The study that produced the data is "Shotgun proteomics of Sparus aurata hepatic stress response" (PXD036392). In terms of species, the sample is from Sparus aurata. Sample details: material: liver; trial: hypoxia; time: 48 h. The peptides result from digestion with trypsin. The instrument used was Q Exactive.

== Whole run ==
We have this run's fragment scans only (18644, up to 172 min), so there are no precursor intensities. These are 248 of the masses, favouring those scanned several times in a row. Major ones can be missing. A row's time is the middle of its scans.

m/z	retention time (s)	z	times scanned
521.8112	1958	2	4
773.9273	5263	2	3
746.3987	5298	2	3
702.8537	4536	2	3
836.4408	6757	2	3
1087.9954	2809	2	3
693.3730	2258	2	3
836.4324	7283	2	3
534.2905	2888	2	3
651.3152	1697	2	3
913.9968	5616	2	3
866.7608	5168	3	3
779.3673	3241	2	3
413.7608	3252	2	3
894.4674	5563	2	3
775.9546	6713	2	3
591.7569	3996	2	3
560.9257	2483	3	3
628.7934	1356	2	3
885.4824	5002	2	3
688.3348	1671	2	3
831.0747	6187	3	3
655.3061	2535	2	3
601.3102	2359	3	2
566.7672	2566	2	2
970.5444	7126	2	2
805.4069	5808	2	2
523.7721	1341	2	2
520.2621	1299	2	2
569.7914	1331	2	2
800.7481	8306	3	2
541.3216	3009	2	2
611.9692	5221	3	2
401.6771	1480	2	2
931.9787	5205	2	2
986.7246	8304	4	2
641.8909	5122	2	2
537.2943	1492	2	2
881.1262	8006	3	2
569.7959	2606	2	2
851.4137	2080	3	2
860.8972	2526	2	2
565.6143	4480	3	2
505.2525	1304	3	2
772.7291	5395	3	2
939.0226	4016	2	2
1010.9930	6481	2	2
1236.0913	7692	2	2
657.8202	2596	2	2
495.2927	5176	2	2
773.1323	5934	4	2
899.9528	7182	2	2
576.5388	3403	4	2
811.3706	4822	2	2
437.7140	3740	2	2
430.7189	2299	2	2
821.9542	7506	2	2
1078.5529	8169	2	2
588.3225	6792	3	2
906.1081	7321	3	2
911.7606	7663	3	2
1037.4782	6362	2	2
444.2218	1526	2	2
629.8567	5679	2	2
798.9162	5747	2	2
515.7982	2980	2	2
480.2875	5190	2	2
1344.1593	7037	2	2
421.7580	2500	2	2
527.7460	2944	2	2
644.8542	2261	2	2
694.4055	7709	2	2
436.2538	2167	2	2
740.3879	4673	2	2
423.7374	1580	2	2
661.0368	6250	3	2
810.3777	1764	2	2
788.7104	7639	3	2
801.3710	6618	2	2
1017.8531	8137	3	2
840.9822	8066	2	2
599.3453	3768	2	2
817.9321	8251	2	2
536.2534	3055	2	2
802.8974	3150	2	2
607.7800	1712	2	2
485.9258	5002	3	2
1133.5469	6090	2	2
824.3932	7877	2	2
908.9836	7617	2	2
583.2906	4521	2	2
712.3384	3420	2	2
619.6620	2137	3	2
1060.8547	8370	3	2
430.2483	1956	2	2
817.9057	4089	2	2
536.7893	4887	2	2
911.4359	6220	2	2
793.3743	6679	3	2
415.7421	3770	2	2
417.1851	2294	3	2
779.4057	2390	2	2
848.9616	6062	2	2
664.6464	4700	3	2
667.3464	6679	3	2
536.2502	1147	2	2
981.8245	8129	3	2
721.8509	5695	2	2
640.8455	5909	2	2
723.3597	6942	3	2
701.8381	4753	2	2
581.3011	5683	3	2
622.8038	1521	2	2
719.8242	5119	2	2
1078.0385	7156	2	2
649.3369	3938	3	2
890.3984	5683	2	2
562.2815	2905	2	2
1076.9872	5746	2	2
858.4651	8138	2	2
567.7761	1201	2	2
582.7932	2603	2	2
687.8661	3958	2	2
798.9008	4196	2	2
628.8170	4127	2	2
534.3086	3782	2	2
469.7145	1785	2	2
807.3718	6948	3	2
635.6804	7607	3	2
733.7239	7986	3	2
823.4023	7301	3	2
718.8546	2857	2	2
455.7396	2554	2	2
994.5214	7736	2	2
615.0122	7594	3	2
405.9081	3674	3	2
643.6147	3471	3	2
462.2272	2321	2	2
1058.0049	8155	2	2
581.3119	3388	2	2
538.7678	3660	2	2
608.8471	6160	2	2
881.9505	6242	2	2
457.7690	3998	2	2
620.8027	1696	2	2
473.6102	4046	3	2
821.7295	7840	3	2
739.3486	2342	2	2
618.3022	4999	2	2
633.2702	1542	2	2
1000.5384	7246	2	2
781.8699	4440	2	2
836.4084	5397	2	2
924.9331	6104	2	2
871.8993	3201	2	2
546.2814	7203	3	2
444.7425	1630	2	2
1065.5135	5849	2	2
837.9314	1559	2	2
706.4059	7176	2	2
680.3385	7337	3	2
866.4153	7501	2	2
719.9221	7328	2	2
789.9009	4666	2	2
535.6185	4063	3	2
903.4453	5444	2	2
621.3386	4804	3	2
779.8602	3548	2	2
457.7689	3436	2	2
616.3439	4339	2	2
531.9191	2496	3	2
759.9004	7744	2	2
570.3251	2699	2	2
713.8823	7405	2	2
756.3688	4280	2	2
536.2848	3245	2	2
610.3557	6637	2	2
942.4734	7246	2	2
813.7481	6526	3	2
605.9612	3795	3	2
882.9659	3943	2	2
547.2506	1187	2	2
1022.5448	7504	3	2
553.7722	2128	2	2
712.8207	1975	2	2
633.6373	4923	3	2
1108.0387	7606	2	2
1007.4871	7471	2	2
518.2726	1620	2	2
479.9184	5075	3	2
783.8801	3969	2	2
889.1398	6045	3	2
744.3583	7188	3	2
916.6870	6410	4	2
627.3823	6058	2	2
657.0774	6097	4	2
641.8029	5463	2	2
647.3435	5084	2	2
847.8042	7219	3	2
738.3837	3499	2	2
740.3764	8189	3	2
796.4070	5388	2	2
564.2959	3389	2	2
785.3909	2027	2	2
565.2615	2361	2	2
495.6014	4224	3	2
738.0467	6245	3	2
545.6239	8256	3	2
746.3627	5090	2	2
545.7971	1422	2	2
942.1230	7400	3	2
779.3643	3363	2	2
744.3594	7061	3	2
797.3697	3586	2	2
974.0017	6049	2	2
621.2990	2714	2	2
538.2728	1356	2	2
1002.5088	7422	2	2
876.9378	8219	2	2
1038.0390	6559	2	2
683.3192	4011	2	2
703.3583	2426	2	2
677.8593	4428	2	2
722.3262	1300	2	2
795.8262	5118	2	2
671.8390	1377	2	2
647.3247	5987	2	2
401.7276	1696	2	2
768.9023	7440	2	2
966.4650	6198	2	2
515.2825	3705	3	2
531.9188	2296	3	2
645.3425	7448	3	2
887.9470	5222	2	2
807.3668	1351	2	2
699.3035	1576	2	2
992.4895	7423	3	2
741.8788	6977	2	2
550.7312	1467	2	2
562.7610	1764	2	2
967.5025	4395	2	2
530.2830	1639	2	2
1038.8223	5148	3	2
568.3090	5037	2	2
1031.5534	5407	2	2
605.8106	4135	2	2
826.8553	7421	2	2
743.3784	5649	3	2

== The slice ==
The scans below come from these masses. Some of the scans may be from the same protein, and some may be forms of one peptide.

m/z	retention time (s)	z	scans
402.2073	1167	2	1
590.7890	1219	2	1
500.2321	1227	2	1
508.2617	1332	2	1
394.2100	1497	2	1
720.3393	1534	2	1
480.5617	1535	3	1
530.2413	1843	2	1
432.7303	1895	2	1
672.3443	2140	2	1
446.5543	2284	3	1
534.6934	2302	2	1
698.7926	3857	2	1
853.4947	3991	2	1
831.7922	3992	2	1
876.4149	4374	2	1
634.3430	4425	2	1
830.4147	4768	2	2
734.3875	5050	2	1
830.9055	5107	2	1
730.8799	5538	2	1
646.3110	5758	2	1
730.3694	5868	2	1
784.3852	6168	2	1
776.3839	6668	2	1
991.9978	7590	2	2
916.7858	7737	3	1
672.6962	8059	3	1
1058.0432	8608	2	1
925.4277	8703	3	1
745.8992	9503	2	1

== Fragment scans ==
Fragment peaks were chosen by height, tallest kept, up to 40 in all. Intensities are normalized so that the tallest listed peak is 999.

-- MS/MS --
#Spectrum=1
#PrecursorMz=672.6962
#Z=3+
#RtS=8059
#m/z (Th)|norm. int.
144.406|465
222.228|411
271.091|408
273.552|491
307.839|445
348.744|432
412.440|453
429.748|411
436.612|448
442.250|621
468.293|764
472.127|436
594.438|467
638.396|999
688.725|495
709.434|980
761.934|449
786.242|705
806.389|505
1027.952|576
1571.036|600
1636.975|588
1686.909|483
Annotated peaks: y(4)+ = 468.293; y(6)+ +GL = 638.396; y(7)+ +A = 709.434; b(9)+ = 806.389
Peptide call: GSLSGFISGDTVSVAGLPVPR, 60%
From: Cathepsin D-like (napsa, A0A671WI31), if the peptide is right

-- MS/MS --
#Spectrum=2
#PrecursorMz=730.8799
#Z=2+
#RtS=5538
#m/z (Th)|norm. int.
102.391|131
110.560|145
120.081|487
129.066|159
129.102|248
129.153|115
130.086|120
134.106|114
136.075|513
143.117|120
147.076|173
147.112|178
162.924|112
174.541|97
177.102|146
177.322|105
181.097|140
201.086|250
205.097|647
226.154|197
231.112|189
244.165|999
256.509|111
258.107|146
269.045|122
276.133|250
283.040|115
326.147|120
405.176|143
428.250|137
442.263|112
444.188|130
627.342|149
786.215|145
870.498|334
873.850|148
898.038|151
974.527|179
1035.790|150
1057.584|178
Annotated peaks: y(1)+ +K = 147.112; y(2)+ +P = 244.165; y(8)+ = 870.498; b(2)+ +FG = 205.097; b(3)+ +A = 276.133; b(4)+ +E = 405.176; y(1)-H2O+ = 129.102; y(1)-NH3+ = 130.086; y(2)-H2O+ = 226.154; a(2)+ = 177.102; int(GA) = 129.066; int(AE) = 201.086; int(GAE) = 258.107; int(NTIV) = 428.250; int(GAEW) = 444.188; immonium F = 120.081
Peptide call: FGAEWAQNTIVPK, 99%
From: Protein phosphatase 2, regulatory subunit A, beta b (PPP2R1B, A0A671WF64)

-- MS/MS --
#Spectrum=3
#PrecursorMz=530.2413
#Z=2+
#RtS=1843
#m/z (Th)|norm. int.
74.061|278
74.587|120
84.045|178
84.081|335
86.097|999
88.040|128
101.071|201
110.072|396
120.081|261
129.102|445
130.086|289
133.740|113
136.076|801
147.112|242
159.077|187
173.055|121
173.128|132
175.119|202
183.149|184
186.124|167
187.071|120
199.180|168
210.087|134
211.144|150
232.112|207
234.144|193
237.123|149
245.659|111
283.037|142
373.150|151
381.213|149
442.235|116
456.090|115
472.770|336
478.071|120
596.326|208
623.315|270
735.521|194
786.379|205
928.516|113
Annotated peaks: y(1)+ +K = 147.112; y(2)+ +S = 234.144; y(3)+ +F = 381.213; y(5)+ +NQ = 623.315; y(6)+ +Y = 786.379; b(2)+ +DG = 173.055; y(1)-H2O+ = 129.102; y(1)-NH3+ = 130.086; a(1)+ = 88.040; immonium T = 74.061; immonium Q-NH3 = 84.045; immonium K-NH3 = 84.081; immonium Q = 101.071; immonium F = 120.081; immonium Y = 136.076
Peptide call: DGTYNQFSK, 99%
From: HLA class II histocompatibility antigen, DP alpha 1 chain-like (LOC115577694, A0A671TW68)

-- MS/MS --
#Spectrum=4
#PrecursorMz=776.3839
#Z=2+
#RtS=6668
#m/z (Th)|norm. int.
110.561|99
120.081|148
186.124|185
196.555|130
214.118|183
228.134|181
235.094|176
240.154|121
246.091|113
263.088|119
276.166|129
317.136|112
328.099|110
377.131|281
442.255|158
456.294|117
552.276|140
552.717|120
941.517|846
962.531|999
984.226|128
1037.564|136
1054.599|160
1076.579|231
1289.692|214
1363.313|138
Annotated peaks: y(2)+ +TR = 276.166; y(4)+ +FE = 552.276; y(8)+ = 962.531; y(9)+ +N = 1076.579; y(11)+ +NV = 1289.692; b(2)+ +MM = 263.088; b(3)+ +N = 377.131; a(2)+ = 235.094; int(NV-CO) = 186.124; int(NV) = 214.118; int(MN) = 246.091; immonium F = 120.081
Peptide call: MMNVNPTLVFETR, 99%
From: Phenazine biosynthesis like protein domain containing (PBLD, A0A671YQH4)

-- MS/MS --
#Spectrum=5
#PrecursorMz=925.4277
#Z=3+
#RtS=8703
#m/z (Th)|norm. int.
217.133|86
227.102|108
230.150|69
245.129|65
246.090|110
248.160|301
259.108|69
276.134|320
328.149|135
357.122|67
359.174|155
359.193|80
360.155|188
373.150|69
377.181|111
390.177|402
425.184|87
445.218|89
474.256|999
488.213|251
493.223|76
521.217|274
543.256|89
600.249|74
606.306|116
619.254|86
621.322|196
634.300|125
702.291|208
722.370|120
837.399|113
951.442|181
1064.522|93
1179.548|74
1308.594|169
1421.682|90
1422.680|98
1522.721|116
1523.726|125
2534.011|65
Annotated peaks: y(2)+ +TK = 248.160; y(4)+ +PE = 474.256; y(5)+ +F = 621.322; y(6)+ +T = 722.370; y(7)+ +D = 837.399; y(8)+ +N = 951.442; y(9)+ +L = 1064.522; y(10)+ +D = 1179.548; y(11)+ +E = 1308.594; y(12)+ +I = 1421.682; y(13)+ +T = 1522.721; b(2)+ +FQ = 276.134; b(3)+ +N = 390.177; b(4)+ +M = 521.217; b(5)+ +I = 634.300; y(2)-H2O+ = 230.150; y(3)-H2O+ = 359.193; b(2)-NH3+ = 259.108; b(3)-NH3+ = 373.150; a(4)+ = 493.223; a(5)+ = 606.306; int(PF-CO) = 217.133; int(PE) = 227.102; int(PF) = 245.129; int(NM) = 246.090; int(PET) = 328.149; int(NMI) = 359.174; int(PFD) = 360.155; int(PFDQ) = 488.213; int(PFDQM) = 619.254; y(12)+ 13C = 1422.680; y(13)+ 13C = 1523.726
Peptide call: FQNMIPFDQMTIEDLNDTFPETK, 99%
From: ATP synthase subunit d, mitochondrial (LOC115584057, A0A671TY78)

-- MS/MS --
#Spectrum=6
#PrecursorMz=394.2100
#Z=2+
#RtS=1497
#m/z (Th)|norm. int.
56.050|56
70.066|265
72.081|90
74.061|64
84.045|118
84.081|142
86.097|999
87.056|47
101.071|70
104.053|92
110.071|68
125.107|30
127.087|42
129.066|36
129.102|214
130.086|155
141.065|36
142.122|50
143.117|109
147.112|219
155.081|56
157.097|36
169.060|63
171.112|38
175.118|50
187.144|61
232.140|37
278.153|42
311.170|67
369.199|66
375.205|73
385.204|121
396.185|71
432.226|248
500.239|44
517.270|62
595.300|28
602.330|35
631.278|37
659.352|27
Annotated peaks: y(1)+ +K = 147.112; y(2)+ +M = 278.153; y(3)+ +P = 375.205; y(4)+ +G = 432.226; y(6)+ +GL = 602.330; y(7)+ +G = 659.352; y(1)-H2O+ = 129.102; y(1)-NH3+ = 130.086; b(2)-NH3+ = 169.060; b(5)-NH3+ = 396.185; a(1)+ = 101.071; precursor-H2O++ = 385.204; int(GP-CO) = 127.087; int(GL-CO) = 143.117; int(GP) = 155.081; int(GL) = 171.112; immonium P = 70.066; immonium Q-NH3 = 84.045; immonium K-NH3 = 84.081; immonium L/I = 86.097; immonium M = 104.053
Peptide call: QGGLGPMK, 99%
From: thioredoxin-dependent peroxiredoxin (PRDX4, A0A671TQ81)

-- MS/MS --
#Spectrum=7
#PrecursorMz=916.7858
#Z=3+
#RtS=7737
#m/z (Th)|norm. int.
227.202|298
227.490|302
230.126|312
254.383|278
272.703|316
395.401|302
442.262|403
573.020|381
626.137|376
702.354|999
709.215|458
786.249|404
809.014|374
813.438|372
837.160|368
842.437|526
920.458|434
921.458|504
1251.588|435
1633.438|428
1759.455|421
Annotated peaks: y(6)+ = 702.354; y(8)+ +AF = 920.458; b(7)+ = 842.437; y(8)+ 13C = 921.458
Peptide call: SREVLQEVLDTDLSNEAFPFSSHK, 60%
From: Sarcosine dehydrogenase, mitochondrial (SARDH, A0A671X3W7), if the peptide is right

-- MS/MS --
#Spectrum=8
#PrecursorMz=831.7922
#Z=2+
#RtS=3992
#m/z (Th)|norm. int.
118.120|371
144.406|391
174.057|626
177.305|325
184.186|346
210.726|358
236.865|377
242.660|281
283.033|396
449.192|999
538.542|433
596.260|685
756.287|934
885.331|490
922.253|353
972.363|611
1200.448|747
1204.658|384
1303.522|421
Annotated peaks: y(4)+ = 449.192; y(5)+ +F = 596.260; y(6)+ +C(+57.02) = 756.287; y(7)+ +E = 885.331; y(8)+ +S = 972.363; y(11)+ +GGN = 1200.448; b(1)+ +(+42.01)-M = 174.057
Peptide call: (+42.01)-MEC(+57.02)GGNSEC(+57.02)FGC(+57.02)GR, 99%
From: CCHC-type zinc finger, nucleic acid binding protein a (ZCCHC13, A0A671VZK3)

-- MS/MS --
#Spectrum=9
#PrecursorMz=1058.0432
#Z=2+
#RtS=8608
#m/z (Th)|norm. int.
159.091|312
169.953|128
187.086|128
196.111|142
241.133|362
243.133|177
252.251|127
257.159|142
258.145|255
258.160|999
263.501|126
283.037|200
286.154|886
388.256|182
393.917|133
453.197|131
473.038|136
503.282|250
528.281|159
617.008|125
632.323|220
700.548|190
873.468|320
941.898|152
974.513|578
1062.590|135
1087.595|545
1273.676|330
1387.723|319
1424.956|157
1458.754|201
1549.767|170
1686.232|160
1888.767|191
Annotated peaks: y(3)+ +IQK = 388.256; y(4)+ +D = 503.282; y(5)+ +E = 632.323; y(7)+ +LQ = 873.468; y(8)+ +T = 974.513; y(9)+ +L = 1087.595; y(10)+ +W = 1273.676; y(11)+ +N = 1387.723; y(12)+ +A = 1458.754; b(2)+ +WV = 286.154; b(4)+ +IE = 528.281; y(2)-H2O+ = 257.159; y(2)-NH3+ = 258.145; a(2)+ = 258.160; int(IE) = 243.133; immonium W = 159.091
Peptide call: WVIEEANWLTLQEDIQK, 99%
From: Glycine N-methyltransferase (GNMT, A0A671WPK4)

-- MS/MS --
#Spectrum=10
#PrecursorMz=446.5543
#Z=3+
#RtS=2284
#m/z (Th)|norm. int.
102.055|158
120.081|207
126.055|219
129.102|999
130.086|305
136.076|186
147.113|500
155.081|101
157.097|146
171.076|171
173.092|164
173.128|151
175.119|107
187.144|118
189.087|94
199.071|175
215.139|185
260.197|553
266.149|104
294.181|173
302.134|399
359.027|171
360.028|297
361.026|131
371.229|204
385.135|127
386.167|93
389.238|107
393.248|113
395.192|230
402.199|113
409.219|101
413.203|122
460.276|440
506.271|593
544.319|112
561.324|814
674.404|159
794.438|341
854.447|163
Annotated peaks: nothing assigned
Peptide call: unknown

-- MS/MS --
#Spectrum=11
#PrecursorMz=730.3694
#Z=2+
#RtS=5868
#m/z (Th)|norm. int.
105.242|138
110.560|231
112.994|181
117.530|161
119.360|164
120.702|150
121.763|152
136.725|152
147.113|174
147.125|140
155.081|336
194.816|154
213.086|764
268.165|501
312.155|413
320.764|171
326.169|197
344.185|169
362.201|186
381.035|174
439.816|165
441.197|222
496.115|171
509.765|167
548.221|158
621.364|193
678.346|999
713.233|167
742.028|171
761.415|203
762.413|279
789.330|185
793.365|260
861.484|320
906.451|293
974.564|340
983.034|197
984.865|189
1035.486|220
Annotated peaks: y(1)+ +K = 147.113; y(6)+ = 678.346; y(7)+ +D = 793.365; y(8)+ +I = 906.451; y(9)+ +E = 1035.486; b(3)+ +IPD = 326.169; int(PDV) = 312.155; int(PDVE) = 441.197
Peptide call: IPDVEIDPEGTFK, 99%
From: 14 kDa phosphohistidine phosphatase (si:dkey-51e6.1, A0A671VGF9)

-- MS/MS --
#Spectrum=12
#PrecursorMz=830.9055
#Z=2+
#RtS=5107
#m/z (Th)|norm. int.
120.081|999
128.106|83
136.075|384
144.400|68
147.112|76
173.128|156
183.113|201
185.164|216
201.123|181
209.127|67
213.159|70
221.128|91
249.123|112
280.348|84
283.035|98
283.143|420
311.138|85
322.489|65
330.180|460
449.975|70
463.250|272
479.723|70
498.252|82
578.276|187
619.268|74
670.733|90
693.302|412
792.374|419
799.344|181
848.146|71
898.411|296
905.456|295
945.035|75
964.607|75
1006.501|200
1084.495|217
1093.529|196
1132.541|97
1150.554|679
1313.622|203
Annotated peaks: y(1)+ +K = 147.112; y(5)+ = 463.250; y(6)+ +N(+0.98) = 578.276; y(7)+ +D = 693.302; y(8)+ +V = 792.374; y(9)+ +L = 905.456; y(10)+ +T = 1006.501; y(11)+ +S = 1093.529; y(12)+ +G = 1150.554; y(13)+ +Y = 1313.622; b(2)+ +VT = 201.123; y(12)-H2O+ = 1132.541; b(2)-H2O+ = 183.113; b(3)-H2O+ = 330.180; a(2)+ = 173.128; int(LV-CO) = 185.164; int(LV) = 213.159; int(TF-CO) = 221.128; int(TF) = 249.123; int(FY-CO) = 283.143; int(FY) = 311.138; immonium F = 120.081; immonium Y = 136.075
Peptide call: VTFYGSTLVDN(+0.98)SSAAK, 99%
From: Aldehyde dehydrogenase 1 family member L1 (ALDH1L1, A0A671UEE5)

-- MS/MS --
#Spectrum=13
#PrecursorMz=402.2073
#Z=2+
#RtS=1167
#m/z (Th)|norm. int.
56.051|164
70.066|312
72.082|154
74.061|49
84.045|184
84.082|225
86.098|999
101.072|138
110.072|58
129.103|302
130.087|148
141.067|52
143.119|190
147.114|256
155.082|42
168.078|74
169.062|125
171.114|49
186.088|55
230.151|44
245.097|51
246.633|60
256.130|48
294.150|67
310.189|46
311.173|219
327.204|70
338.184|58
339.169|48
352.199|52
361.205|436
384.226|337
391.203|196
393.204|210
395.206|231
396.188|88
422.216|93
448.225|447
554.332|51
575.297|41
Relative to scan 6, this peptide measures about 15.99 Da heavier. Shared peaks include scan 6's y(1)+. Shifted by that mass: that scan's y(2)+ to 294.150, y(3)+ to 391.203, y(4)+ to 448.225.
Annotated peaks: y(1)+ +K = 147.114; y(2)+ +M(+15.99) = 294.150; y(3)+ +P = 391.203; y(4)+ +G = 448.225; b(2)+ +QG = 186.088; y(1)-H2O+ = 129.103; y(1)-NH3+ = 130.087; y(2)-CH4SO+ = 230.151; y(3)-CH4SO+ = 327.204; y(4)-CH4SO+ = 384.226; y(6)-CH4SO+ = 554.332; b(2)-H2O+ = 168.078; b(2)-NH3+ = 169.062; b(4)-NH3+ = 339.169; b(5)-H2O+ = 395.206; b(5)-NH3+ = 396.188; a(1)+ = 101.072; precursor-H2O++ = 393.204; int(GL-CO) = 143.119; int(GP) = 155.082; int(GL) = 171.114; int(PM(+15.99)) = 245.097; immonium P = 70.066; immonium Q-NH3 = 84.045; immonium K-NH3 = 84.082; immonium L/I = 86.098
Peptide call: QGGLGPM(+15.99)K, 99%
From: thioredoxin-dependent peroxiredoxin (PRDX4, A0A671TQ81)

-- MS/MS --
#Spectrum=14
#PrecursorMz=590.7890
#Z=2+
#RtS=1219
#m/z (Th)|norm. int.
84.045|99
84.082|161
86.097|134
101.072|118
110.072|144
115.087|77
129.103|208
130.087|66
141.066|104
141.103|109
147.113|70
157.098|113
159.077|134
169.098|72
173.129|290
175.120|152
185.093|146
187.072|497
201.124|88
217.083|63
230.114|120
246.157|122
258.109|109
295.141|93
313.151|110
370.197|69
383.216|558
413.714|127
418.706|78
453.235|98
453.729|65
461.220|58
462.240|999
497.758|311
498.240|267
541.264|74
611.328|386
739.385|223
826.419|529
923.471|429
Annotated peaks: y(1)+ +R = 175.120; y(2)+ +A = 246.157; y(3)+ +H = 383.216; y(4)+ +D = 498.240; y(5)+ +L = 611.328; y(6)+ +Q = 739.385; y(6)++ = 370.197; y(7)+ +S = 826.419; y(7)++ = 413.714; y(8)+ +P = 923.471; y(8)++ = 462.240; y(9)++ +A = 497.758; b(2)+ +AD = 187.072; b(3)+ +A = 258.109; y(8)-H2O++ = 453.235; y(8)-NH3++ = 453.729; a(2)+ = 159.077; a(3)+ = 230.114; int(AP-CO) = 141.103; int(PS-CO) = 157.098; int(AP) = 169.098; int(PS) = 185.093; int(PSQ-H2O) = 295.141; int(PSQ) = 313.151; int(PSQLD) = 541.264; immonium Q-NH3 = 84.045; immonium L/I = 86.097; immonium Q = 101.072; immonium H = 110.072
Peptide call: ADAPSQLDHAR, 99%
From: Apolipoprotein A-I (apoa1, O42175)

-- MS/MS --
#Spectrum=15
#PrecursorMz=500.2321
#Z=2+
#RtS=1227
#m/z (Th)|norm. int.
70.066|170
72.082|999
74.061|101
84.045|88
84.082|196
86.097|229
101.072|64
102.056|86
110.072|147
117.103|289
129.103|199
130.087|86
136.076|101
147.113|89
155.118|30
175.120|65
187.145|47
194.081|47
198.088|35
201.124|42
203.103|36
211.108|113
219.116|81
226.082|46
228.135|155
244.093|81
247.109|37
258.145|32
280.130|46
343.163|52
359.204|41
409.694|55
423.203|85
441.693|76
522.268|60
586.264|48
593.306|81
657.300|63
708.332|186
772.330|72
Annotated peaks: y(1)+ +R = 175.120; y(3)+ +TM(+15.99) = 423.203; y(4)+ +Y = 586.264; y(5)+ +A = 657.300; y(6)+ +D = 772.330; b(2)+ +VQ = 228.135; b(3)+ +D = 343.163; y(3)-CH4SO+ = 359.204; y(4)-CH4SO+ = 522.268; y(5)-CH4SO+ = 593.306; y(6)-CH4SO+ = 708.332; y(7)-H2O++ = 441.693; b(2)-NH3+ = 211.108; int(QD) = 244.093; immonium V = 72.082; immonium T = 74.061; immonium Q-NH3 = 84.045; immonium Q = 101.072; immonium Y = 136.076
Peptide call: VQDAYTM(+15.99)R, 99%
From: Histidine ammonia-lyase (HAL, A0A671U271)

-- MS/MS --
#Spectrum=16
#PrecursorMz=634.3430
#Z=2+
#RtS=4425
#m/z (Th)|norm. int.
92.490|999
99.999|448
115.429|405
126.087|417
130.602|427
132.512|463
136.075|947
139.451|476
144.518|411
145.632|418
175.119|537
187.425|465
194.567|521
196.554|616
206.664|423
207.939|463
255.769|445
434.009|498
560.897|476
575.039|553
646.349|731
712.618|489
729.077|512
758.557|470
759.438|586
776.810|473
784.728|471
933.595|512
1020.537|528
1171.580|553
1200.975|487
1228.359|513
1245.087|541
Annotated peaks: nothing assigned
Peptide call: no reliable match

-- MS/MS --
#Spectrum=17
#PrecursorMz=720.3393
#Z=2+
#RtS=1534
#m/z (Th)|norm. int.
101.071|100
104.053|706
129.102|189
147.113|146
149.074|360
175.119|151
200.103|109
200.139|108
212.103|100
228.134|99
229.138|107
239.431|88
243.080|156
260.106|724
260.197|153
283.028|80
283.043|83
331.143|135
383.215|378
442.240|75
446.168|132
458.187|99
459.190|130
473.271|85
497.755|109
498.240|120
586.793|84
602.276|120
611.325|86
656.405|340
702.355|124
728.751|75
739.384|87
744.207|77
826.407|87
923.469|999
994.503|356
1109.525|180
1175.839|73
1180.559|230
Against scan 14, the neutral mass is about 259.10 Da heavier. Recurring here: that scan's y(1)+, y(3)+, y(4)+, y(5)+, y(6)+, y(7)+, y(8)+ and y(9)++. Moved by the same mass: scan 14's b(2)+ to 446.168 (b(4)+ here).
Annotated peaks: y(1)+ +R = 175.119; y(3)+ +HA = 383.215; y(4)+ +D = 498.240; y(5)+ +L = 611.325; y(6)+ +Q = 739.384; y(7)+ +S = 826.407; y(8)+ +P = 923.469; y(9)+ +A = 994.503; y(9)++ = 497.755; y(10)+ +D = 1109.525; y(11)+ +A = 1180.559; b(2)+ +MQ = 260.106; b(3)+ +A = 331.143; b(4)+ +D = 446.168; b(2)-NH3+ = 243.080; int(QA) = 200.103; immonium Q = 101.071; immonium M = 104.053
Peptide call: MQADAPSQLDHAR, 99%
From: Apolipoprotein A-I (apoa1, O42175)

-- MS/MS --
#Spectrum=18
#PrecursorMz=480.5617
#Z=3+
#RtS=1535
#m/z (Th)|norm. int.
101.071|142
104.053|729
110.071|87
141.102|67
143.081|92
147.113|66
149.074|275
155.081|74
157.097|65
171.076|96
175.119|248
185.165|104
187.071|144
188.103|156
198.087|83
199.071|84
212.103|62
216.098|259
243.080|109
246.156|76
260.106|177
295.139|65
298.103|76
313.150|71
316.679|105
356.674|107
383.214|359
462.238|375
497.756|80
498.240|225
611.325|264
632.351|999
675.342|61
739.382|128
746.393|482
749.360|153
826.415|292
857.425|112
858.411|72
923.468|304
The same neutral mass as scan 17, at another charge and at about the same time. The peaks in common include that scan's y(1)+, y(3)+, y(4)+, y(5)+, y(6)+, y(7)+, y(8)+ and y(9)++.
Annotated peaks: y(1)+ +R = 175.119; y(2)+ +A = 246.156; y(3)+ +H = 383.214; y(4)+ +D = 498.240; y(5)+ +L = 611.325; y(6)+ +Q = 739.382; y(7)+ +S = 826.415; y(8)+ +P = 923.468; y(8)++ = 462.238; y(9)++ +A = 497.756; b(2)+ +MQ = 260.106; b(2)-NH3+ = 243.080; int(AD) = 187.071; int(SQ-CO) = 188.103; int(SQ-H2O) = 198.087; int(SQ) = 216.098; int(PSQ-H2O) = 295.139; int(PSQ) = 313.150; immonium Q = 101.071; immonium M = 104.053; immonium H = 110.071
Peptide call: MQADAPSQLDHAR, 99%
From: Apolipoprotein A-I (apoa1, O42175)

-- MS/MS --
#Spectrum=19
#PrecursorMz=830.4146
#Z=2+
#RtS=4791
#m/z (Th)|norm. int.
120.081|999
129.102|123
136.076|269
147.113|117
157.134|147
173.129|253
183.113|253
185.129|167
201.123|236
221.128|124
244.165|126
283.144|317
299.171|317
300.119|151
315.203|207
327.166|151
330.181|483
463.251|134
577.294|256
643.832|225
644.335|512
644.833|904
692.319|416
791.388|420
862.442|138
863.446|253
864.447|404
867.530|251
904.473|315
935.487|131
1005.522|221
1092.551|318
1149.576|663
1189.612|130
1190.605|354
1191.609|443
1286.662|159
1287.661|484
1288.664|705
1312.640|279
Relative to scan 12, the neutral mass is about 0.98 Da lighter. The peaks in common include that scan's b(2)+, y(1)+ and y(5)+. Moved by the same mass: scan 12's y(6)+ to 577.294, y(7)+ to 692.319, y(8)+ to 791.388, y(9)+ to 904.473, y(10)+ to 1005.522.
Annotated peaks: y(1)+ +K = 147.113; y(5)+ = 463.251; y(6)+ +N = 577.294; y(7)+ +D = 692.319; y(8)+ +V = 791.388; y(9)+ +L = 904.473; y(10)+ +T = 1005.522; y(11)+ +S = 1092.551; y(12)+ +G = 1149.576; y(13)+ +Y = 1312.640; b(2)+ +VT = 201.123; y(1)-H2O+ = 129.102; b(2)-H2O+ = 183.113; b(3)-H2O+ = 330.181; a(2)+ = 173.129; immonium F = 120.081; immonium Y = 136.076
Peptide call: VTFYGSTLVDNSSAAK, 99%
From: Aldehyde dehydrogenase 1 family member L1 (ALDH1L1, A0A671UEE5)

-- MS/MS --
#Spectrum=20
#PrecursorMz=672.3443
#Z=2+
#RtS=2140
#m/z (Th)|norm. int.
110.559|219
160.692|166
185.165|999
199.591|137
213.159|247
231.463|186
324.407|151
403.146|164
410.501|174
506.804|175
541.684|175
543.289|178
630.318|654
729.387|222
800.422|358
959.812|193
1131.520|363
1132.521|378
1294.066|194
Annotated peaks: y(5)+ = 543.289; y(6)+ +S = 630.318; y(7)+ +V = 729.387; y(8)+ +A = 800.422; y(11)+ +TDD = 1131.520; b(2)+ +VI = 213.159; a(2)+ = 185.165; int(TDDA) = 403.146; y(11)+ 13C = 1132.521
Peptide call: VITDDAVSSPSPR, 90%
From: NHERF family PDZ scaffold protein 4b (nherf4b, A0A671U7C5)

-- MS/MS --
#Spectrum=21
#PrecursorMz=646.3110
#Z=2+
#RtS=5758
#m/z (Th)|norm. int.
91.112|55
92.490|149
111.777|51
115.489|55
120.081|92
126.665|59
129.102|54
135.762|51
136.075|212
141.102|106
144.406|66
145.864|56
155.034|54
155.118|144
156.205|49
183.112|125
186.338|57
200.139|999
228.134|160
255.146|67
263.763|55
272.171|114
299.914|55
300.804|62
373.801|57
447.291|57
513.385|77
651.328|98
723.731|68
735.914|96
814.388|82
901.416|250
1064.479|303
Annotated peaks: y(2)+ +PR = 272.171; y(5)+ +TFM = 651.328; y(6)+ +Y = 814.388; y(7)+ +S = 901.416; y(8)+ +Y = 1064.479; b(2)+ +NI = 228.134; y(2)-NH3+ = 255.146; a(2)+ = 200.139; immonium F = 120.081; immonium Y = 136.075
Peptide call: NIYSYTFMPR, 99%
From: Epoxide hydrolase 1 (LOC115596303, A0A671YVR0)

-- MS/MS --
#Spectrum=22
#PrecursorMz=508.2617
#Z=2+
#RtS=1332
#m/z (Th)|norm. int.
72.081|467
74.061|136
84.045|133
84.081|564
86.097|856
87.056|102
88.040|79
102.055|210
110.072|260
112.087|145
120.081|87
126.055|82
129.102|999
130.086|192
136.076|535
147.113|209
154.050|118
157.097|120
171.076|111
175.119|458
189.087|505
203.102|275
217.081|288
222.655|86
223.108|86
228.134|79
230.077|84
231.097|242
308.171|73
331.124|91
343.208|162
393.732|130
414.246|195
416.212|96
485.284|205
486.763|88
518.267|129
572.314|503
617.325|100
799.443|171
Annotated peaks: y(1)+ +R = 175.119; y(3)+ +PA = 343.208; y(4)+ +A = 414.246; y(5)+ +A = 485.284; y(6)+ +S = 572.314; y(9)+ +GGL = 799.443; b(2)+ +SE = 217.081; b(4)+ +GG = 331.124; a(2)+ = 189.087; int(GGL) = 228.134; immonium E-H2O = 84.045; immonium L/I = 86.097; immonium E = 102.055; immonium R-NH3 = 112.087
Peptide call: SEGGLSAAPAR, 99%
From: Adaptor related protein complex 3 subunit sigma 2 (ap3s2, A0A671Y004)

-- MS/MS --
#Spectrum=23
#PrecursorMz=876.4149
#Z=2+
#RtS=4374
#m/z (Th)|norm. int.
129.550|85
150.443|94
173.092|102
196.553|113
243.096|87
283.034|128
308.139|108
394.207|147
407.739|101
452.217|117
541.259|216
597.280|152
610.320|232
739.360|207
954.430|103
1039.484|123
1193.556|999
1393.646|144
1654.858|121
Annotated peaks: y(6)+ = 610.320; y(7)+ +E = 739.360; y(10)+ +GGW = 1039.484; y(12)+ +PG = 1193.556; y(12)++ = 597.280; y(14)+ +AE = 1393.646; b(6)-H2O+ = 541.259; int(TA) = 173.092
Peptide call: GTVTAEPGGGWEGSATFK, 90%
From: WW domain binding protein 2 (WBP2, A0A671XCF7)

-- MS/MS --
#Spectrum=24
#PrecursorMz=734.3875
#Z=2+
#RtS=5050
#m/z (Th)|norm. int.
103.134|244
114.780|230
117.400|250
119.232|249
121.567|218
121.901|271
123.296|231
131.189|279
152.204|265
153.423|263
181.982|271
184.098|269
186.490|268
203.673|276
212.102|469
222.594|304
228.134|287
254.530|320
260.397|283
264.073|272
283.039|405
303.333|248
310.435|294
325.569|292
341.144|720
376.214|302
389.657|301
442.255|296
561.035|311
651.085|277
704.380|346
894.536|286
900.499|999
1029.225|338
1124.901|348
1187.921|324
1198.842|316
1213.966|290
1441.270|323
Annotated peaks: y(6)+ = 704.380; y(8)+ +PV = 900.499; b(2)+ +LN = 228.134
Peptide call: LNPNEPVSLDELK, 90%
From: Acireductone dioxygenase (ADI1, A0A671VV66)

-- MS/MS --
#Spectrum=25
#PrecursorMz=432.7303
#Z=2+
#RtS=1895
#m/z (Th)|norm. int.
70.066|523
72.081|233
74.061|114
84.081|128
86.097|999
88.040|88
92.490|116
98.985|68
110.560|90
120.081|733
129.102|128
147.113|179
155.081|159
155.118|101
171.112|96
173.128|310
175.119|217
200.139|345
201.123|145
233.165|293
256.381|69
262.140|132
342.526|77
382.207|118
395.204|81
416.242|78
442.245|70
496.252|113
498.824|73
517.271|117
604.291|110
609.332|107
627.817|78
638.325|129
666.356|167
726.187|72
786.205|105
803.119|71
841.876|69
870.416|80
Annotated peaks: nothing assigned
Peptide call: none found

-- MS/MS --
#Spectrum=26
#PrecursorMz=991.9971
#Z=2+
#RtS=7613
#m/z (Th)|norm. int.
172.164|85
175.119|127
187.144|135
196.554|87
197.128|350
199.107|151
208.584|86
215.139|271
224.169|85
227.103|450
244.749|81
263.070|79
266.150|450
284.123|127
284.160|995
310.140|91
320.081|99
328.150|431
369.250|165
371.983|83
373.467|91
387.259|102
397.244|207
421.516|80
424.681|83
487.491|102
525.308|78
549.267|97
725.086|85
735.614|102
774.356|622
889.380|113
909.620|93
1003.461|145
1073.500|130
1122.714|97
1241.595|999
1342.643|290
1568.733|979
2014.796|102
Annotated peaks: y(1)+ +R = 175.119; y(5)+ = 774.356; y(6)+ +D = 889.380; y(8)+ +AI = 1073.500; y(10)+ +PA = 1241.595; y(11)+ +T = 1342.643; y(13)+ +PE = 1568.733; b(2)+ +LT = 215.139; b(2)-H2O+ = 197.128; b(3)-H2O+ = 284.160; b(4)-H2O+ = 397.244; a(2)+ = 187.144; int(TP) = 199.107; int(PE) = 227.103; int(PET-H2O) = 310.140; int(PET) = 328.150
Peptide call: LTSLPETPAAIDWSYYR, 99%
From: ATP synthase subunit d, mitochondrial (LOC115584057, A0A671TY78)

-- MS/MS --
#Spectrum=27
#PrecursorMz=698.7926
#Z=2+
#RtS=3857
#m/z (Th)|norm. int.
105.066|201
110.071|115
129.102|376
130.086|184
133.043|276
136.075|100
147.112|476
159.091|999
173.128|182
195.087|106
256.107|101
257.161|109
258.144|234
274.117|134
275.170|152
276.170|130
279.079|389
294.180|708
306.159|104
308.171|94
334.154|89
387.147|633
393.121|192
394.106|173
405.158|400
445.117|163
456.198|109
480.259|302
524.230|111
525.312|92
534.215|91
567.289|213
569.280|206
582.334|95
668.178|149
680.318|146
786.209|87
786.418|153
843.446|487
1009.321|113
Annotated peaks: y(1)+ +K = 147.112; y(2)+ +Q = 275.170; y(4)+ +HI = 525.312; y(5)+ +G = 582.334; y(7)+ +GF = 786.418; y(8)+ +G = 843.446; b(3)+ +C(+39.99)YS = 394.106; b(6)+ +C(+57.02)GG = 668.178; b(9)+ +FGH = 1009.321; y(1)-H2O+ = 129.102; y(1)-NH3+ = 130.086; y(2)-H2O+ = 257.161; y(2)-NH3+ = 258.144; a(2)+ = 279.079; int(GHI) = 308.171; immonium H = 110.071; immonium C(cam) = 133.043; immonium Y = 136.075
Peptide call: C(+39.99)YSC(+57.02)GGFGHIQK, 70%
From: CCHC-type zinc finger, nucleic acid binding protein a (ZCCHC13, A0A671VZK3), if the peptide is right

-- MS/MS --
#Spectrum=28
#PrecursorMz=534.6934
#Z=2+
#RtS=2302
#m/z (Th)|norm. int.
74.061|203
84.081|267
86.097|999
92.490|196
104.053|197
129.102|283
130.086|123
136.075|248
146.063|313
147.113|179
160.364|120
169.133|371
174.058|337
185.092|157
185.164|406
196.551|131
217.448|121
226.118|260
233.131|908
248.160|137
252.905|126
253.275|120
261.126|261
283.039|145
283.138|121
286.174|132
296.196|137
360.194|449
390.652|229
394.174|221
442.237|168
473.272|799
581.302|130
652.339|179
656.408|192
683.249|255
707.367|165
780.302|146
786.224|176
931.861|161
Annotated peaks: y(1)+ +K = 147.113; y(3)+ +C(+57.02)S = 394.174; y(5)+ +C(+57.02)E = 683.249; y(6)+ +P = 780.302; y(6)++ = 390.652; b(1)+ +(+42.01)-M = 174.058; y(1)-H2O+ = 129.102; y(1)-NH3+ = 130.086; a(1)+ = 146.063; immonium K-NH3 = 84.081; immonium M = 104.053
Peptide call: (+42.01)-MDPC(+57.02)EC(+57.02)SK, 99%
From: Metallothionein A (mta, P52727)

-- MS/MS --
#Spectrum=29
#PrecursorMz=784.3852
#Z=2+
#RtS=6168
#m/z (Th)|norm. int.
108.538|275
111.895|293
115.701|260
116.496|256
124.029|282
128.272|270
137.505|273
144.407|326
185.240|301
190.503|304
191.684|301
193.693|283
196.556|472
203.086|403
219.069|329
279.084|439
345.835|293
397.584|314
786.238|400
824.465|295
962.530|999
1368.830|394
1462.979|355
Annotated peaks: y(8)+ = 962.530; b(2)+ +MM(+15.99) = 279.084
Peptide call: MM(+15.99)NVNPTLVFETR, 35% or M(+15.99)MNVNPTLVFETR, 20%
From: Phenazine biosynthesis like protein domain containing (PBLD, A0A671YQH4), if the peptide is right

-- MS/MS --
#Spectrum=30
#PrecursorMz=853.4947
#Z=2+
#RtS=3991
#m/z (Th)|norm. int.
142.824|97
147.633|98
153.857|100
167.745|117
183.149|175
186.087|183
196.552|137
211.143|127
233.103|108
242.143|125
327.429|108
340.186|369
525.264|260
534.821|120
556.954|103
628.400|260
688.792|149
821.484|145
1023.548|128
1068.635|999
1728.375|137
Annotated peaks: y(6)+ = 628.400; y(11)+ = 1068.635; y(11)++ = 534.821; b(2)+ +GQ = 186.087; b(5)+ +PLE = 525.264; int(PL-CO) = 183.149; int(PL) = 211.143; int(PLE) = 340.186
Peptide call: GQPLEIPGASKPGIITK, 90%
From: Aldehyde dehydrogenase 1 family member L1 (ALDH1L1, A0A671UEE5)

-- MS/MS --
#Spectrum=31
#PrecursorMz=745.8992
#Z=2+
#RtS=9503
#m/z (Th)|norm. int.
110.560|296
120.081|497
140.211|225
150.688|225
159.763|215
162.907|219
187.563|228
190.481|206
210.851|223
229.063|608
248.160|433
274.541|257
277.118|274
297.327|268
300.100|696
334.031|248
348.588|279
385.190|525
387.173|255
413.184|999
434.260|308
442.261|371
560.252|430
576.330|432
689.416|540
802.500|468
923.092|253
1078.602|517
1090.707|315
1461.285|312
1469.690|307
Annotated peaks: y(2)+ +TK = 248.160; y(4)+ +SV = 434.260; y(6)+ +AA = 576.330; y(7)+ +I = 689.416; y(8)+ +I = 802.500; y(10)+ +FE = 1078.602; b(2)+ +MN(-17.03) = 229.063; b(3)+ +A = 300.100; b(4)+ +I = 413.184; b(5)+ +F = 560.252; a(4)+ = 385.190; int(FE) = 277.118; immonium F = 120.081
Peptide call: MN(-17.03)AIFEIIAASVTK, 70%
From: Apolipoprotein A-I (apoa1, O42175), if the peptide is right

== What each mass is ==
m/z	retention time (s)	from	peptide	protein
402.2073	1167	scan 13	QGGLGPM(+15.99)K	PRDX4
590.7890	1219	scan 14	ADAPSQLDHAR	apoa1
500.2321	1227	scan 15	VQDAYTM(+15.99)R	HAL
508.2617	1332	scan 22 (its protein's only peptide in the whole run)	SEGGLSAAPAR	ap3s2 (rests on one peptide)
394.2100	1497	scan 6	QGGLGPMK	PRDX4
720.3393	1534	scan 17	MQADAPSQLDHAR	apoa1
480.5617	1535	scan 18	MQADAPSQLDHAR	apoa1
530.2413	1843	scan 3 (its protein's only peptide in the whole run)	DGTYNQFSK	HLA class II histocompatibility antigen, DP alpha 1 chain-like (A0A671TW68) (rests on one peptide)
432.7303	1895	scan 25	unassigned	-
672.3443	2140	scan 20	VITDDAVSSPSPR	nherf4b
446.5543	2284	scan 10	unassigned	-
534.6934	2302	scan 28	(+42.01)-MDPC(+57.02)EC(+57.02)SK	mta
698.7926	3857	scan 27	C(+39.99)YSC(+57.02)GGFGHIQK (uncertain)	ZCCHC13, if the peptide is right
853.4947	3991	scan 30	GQPLEIPGASKPGIITK	ALDH1L1
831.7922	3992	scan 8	(+42.01)-MEC(+57.02)GGNSEC(+57.02)FGC(+57.02)GR	ZCCHC13
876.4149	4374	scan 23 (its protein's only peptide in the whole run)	GTVTAEPGGGWEGSATFK	WBP2 (rests on one peptide)
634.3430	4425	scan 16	unassigned	-
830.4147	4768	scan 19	VTFYGSTLVDNSSAAK	ALDH1L1
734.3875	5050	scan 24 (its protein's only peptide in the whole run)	LNPNEPVSLDELK	ADI1 (rests on one peptide)
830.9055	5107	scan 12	VTFYGSTLVDN(+0.98)SSAAK	ALDH1L1
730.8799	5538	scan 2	FGAEWAQNTIVPK	PPP2R1B
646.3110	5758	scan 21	NIYSYTFMPR	Epoxide hydrolase 1 (A0A671YVR0)
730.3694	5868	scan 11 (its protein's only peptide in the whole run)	IPDVEIDPEGTFK	si:dkey-51e6.1 (rests on one peptide)
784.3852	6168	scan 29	MM(+15.99)NVNPTLVFETR (only a guess)	PBLD, if the peptide is right
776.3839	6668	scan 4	MMNVNPTLVFETR	PBLD
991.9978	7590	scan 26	LTSLPETPAAIDWSYYR	ATP synthase subunit d, mitochondrial (A0A671TY78)
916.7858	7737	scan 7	SREVLQEVLDTDLSNEAFPFSSHK (uncertain)	SARDH, if the peptide is right
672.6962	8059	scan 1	GSLSGFISGDTVSVAGLPVPR (uncertain)	napsa, if the peptide is right
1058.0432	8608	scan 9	WVIEEANWLTLQEDIQK	GNMT
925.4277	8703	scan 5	FQNMIPFDQMTIEDLNDTFPETK	ATP synthase subunit d, mitochondrial (A0A671TY78)
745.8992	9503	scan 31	MN(-17.03)AIFEIIAASVTK (uncertain)	apoa1, if the peptide is right

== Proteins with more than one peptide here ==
- Scans 5 and 26: 2 peptides of ATP synthase subunit d, mitochondrial (LOC115584057, A0A671TY78). These scans cover residues 65-81 and 145-167 of its 184 residues.
- Scans 12, 19 and 30: 2 peptides of Aldehyde dehydrogenase 1 family member L1 (ALDH1L1, A0A671UEE5). These scans cover residues 262-294 of its 950 residues.
- Scans 14, 17 and 18: 2 peptides of Apolipoprotein A-I (apoa1, O42175). These scans cover residues 21-33 of its 260 residues. Scan 31 may belong here too.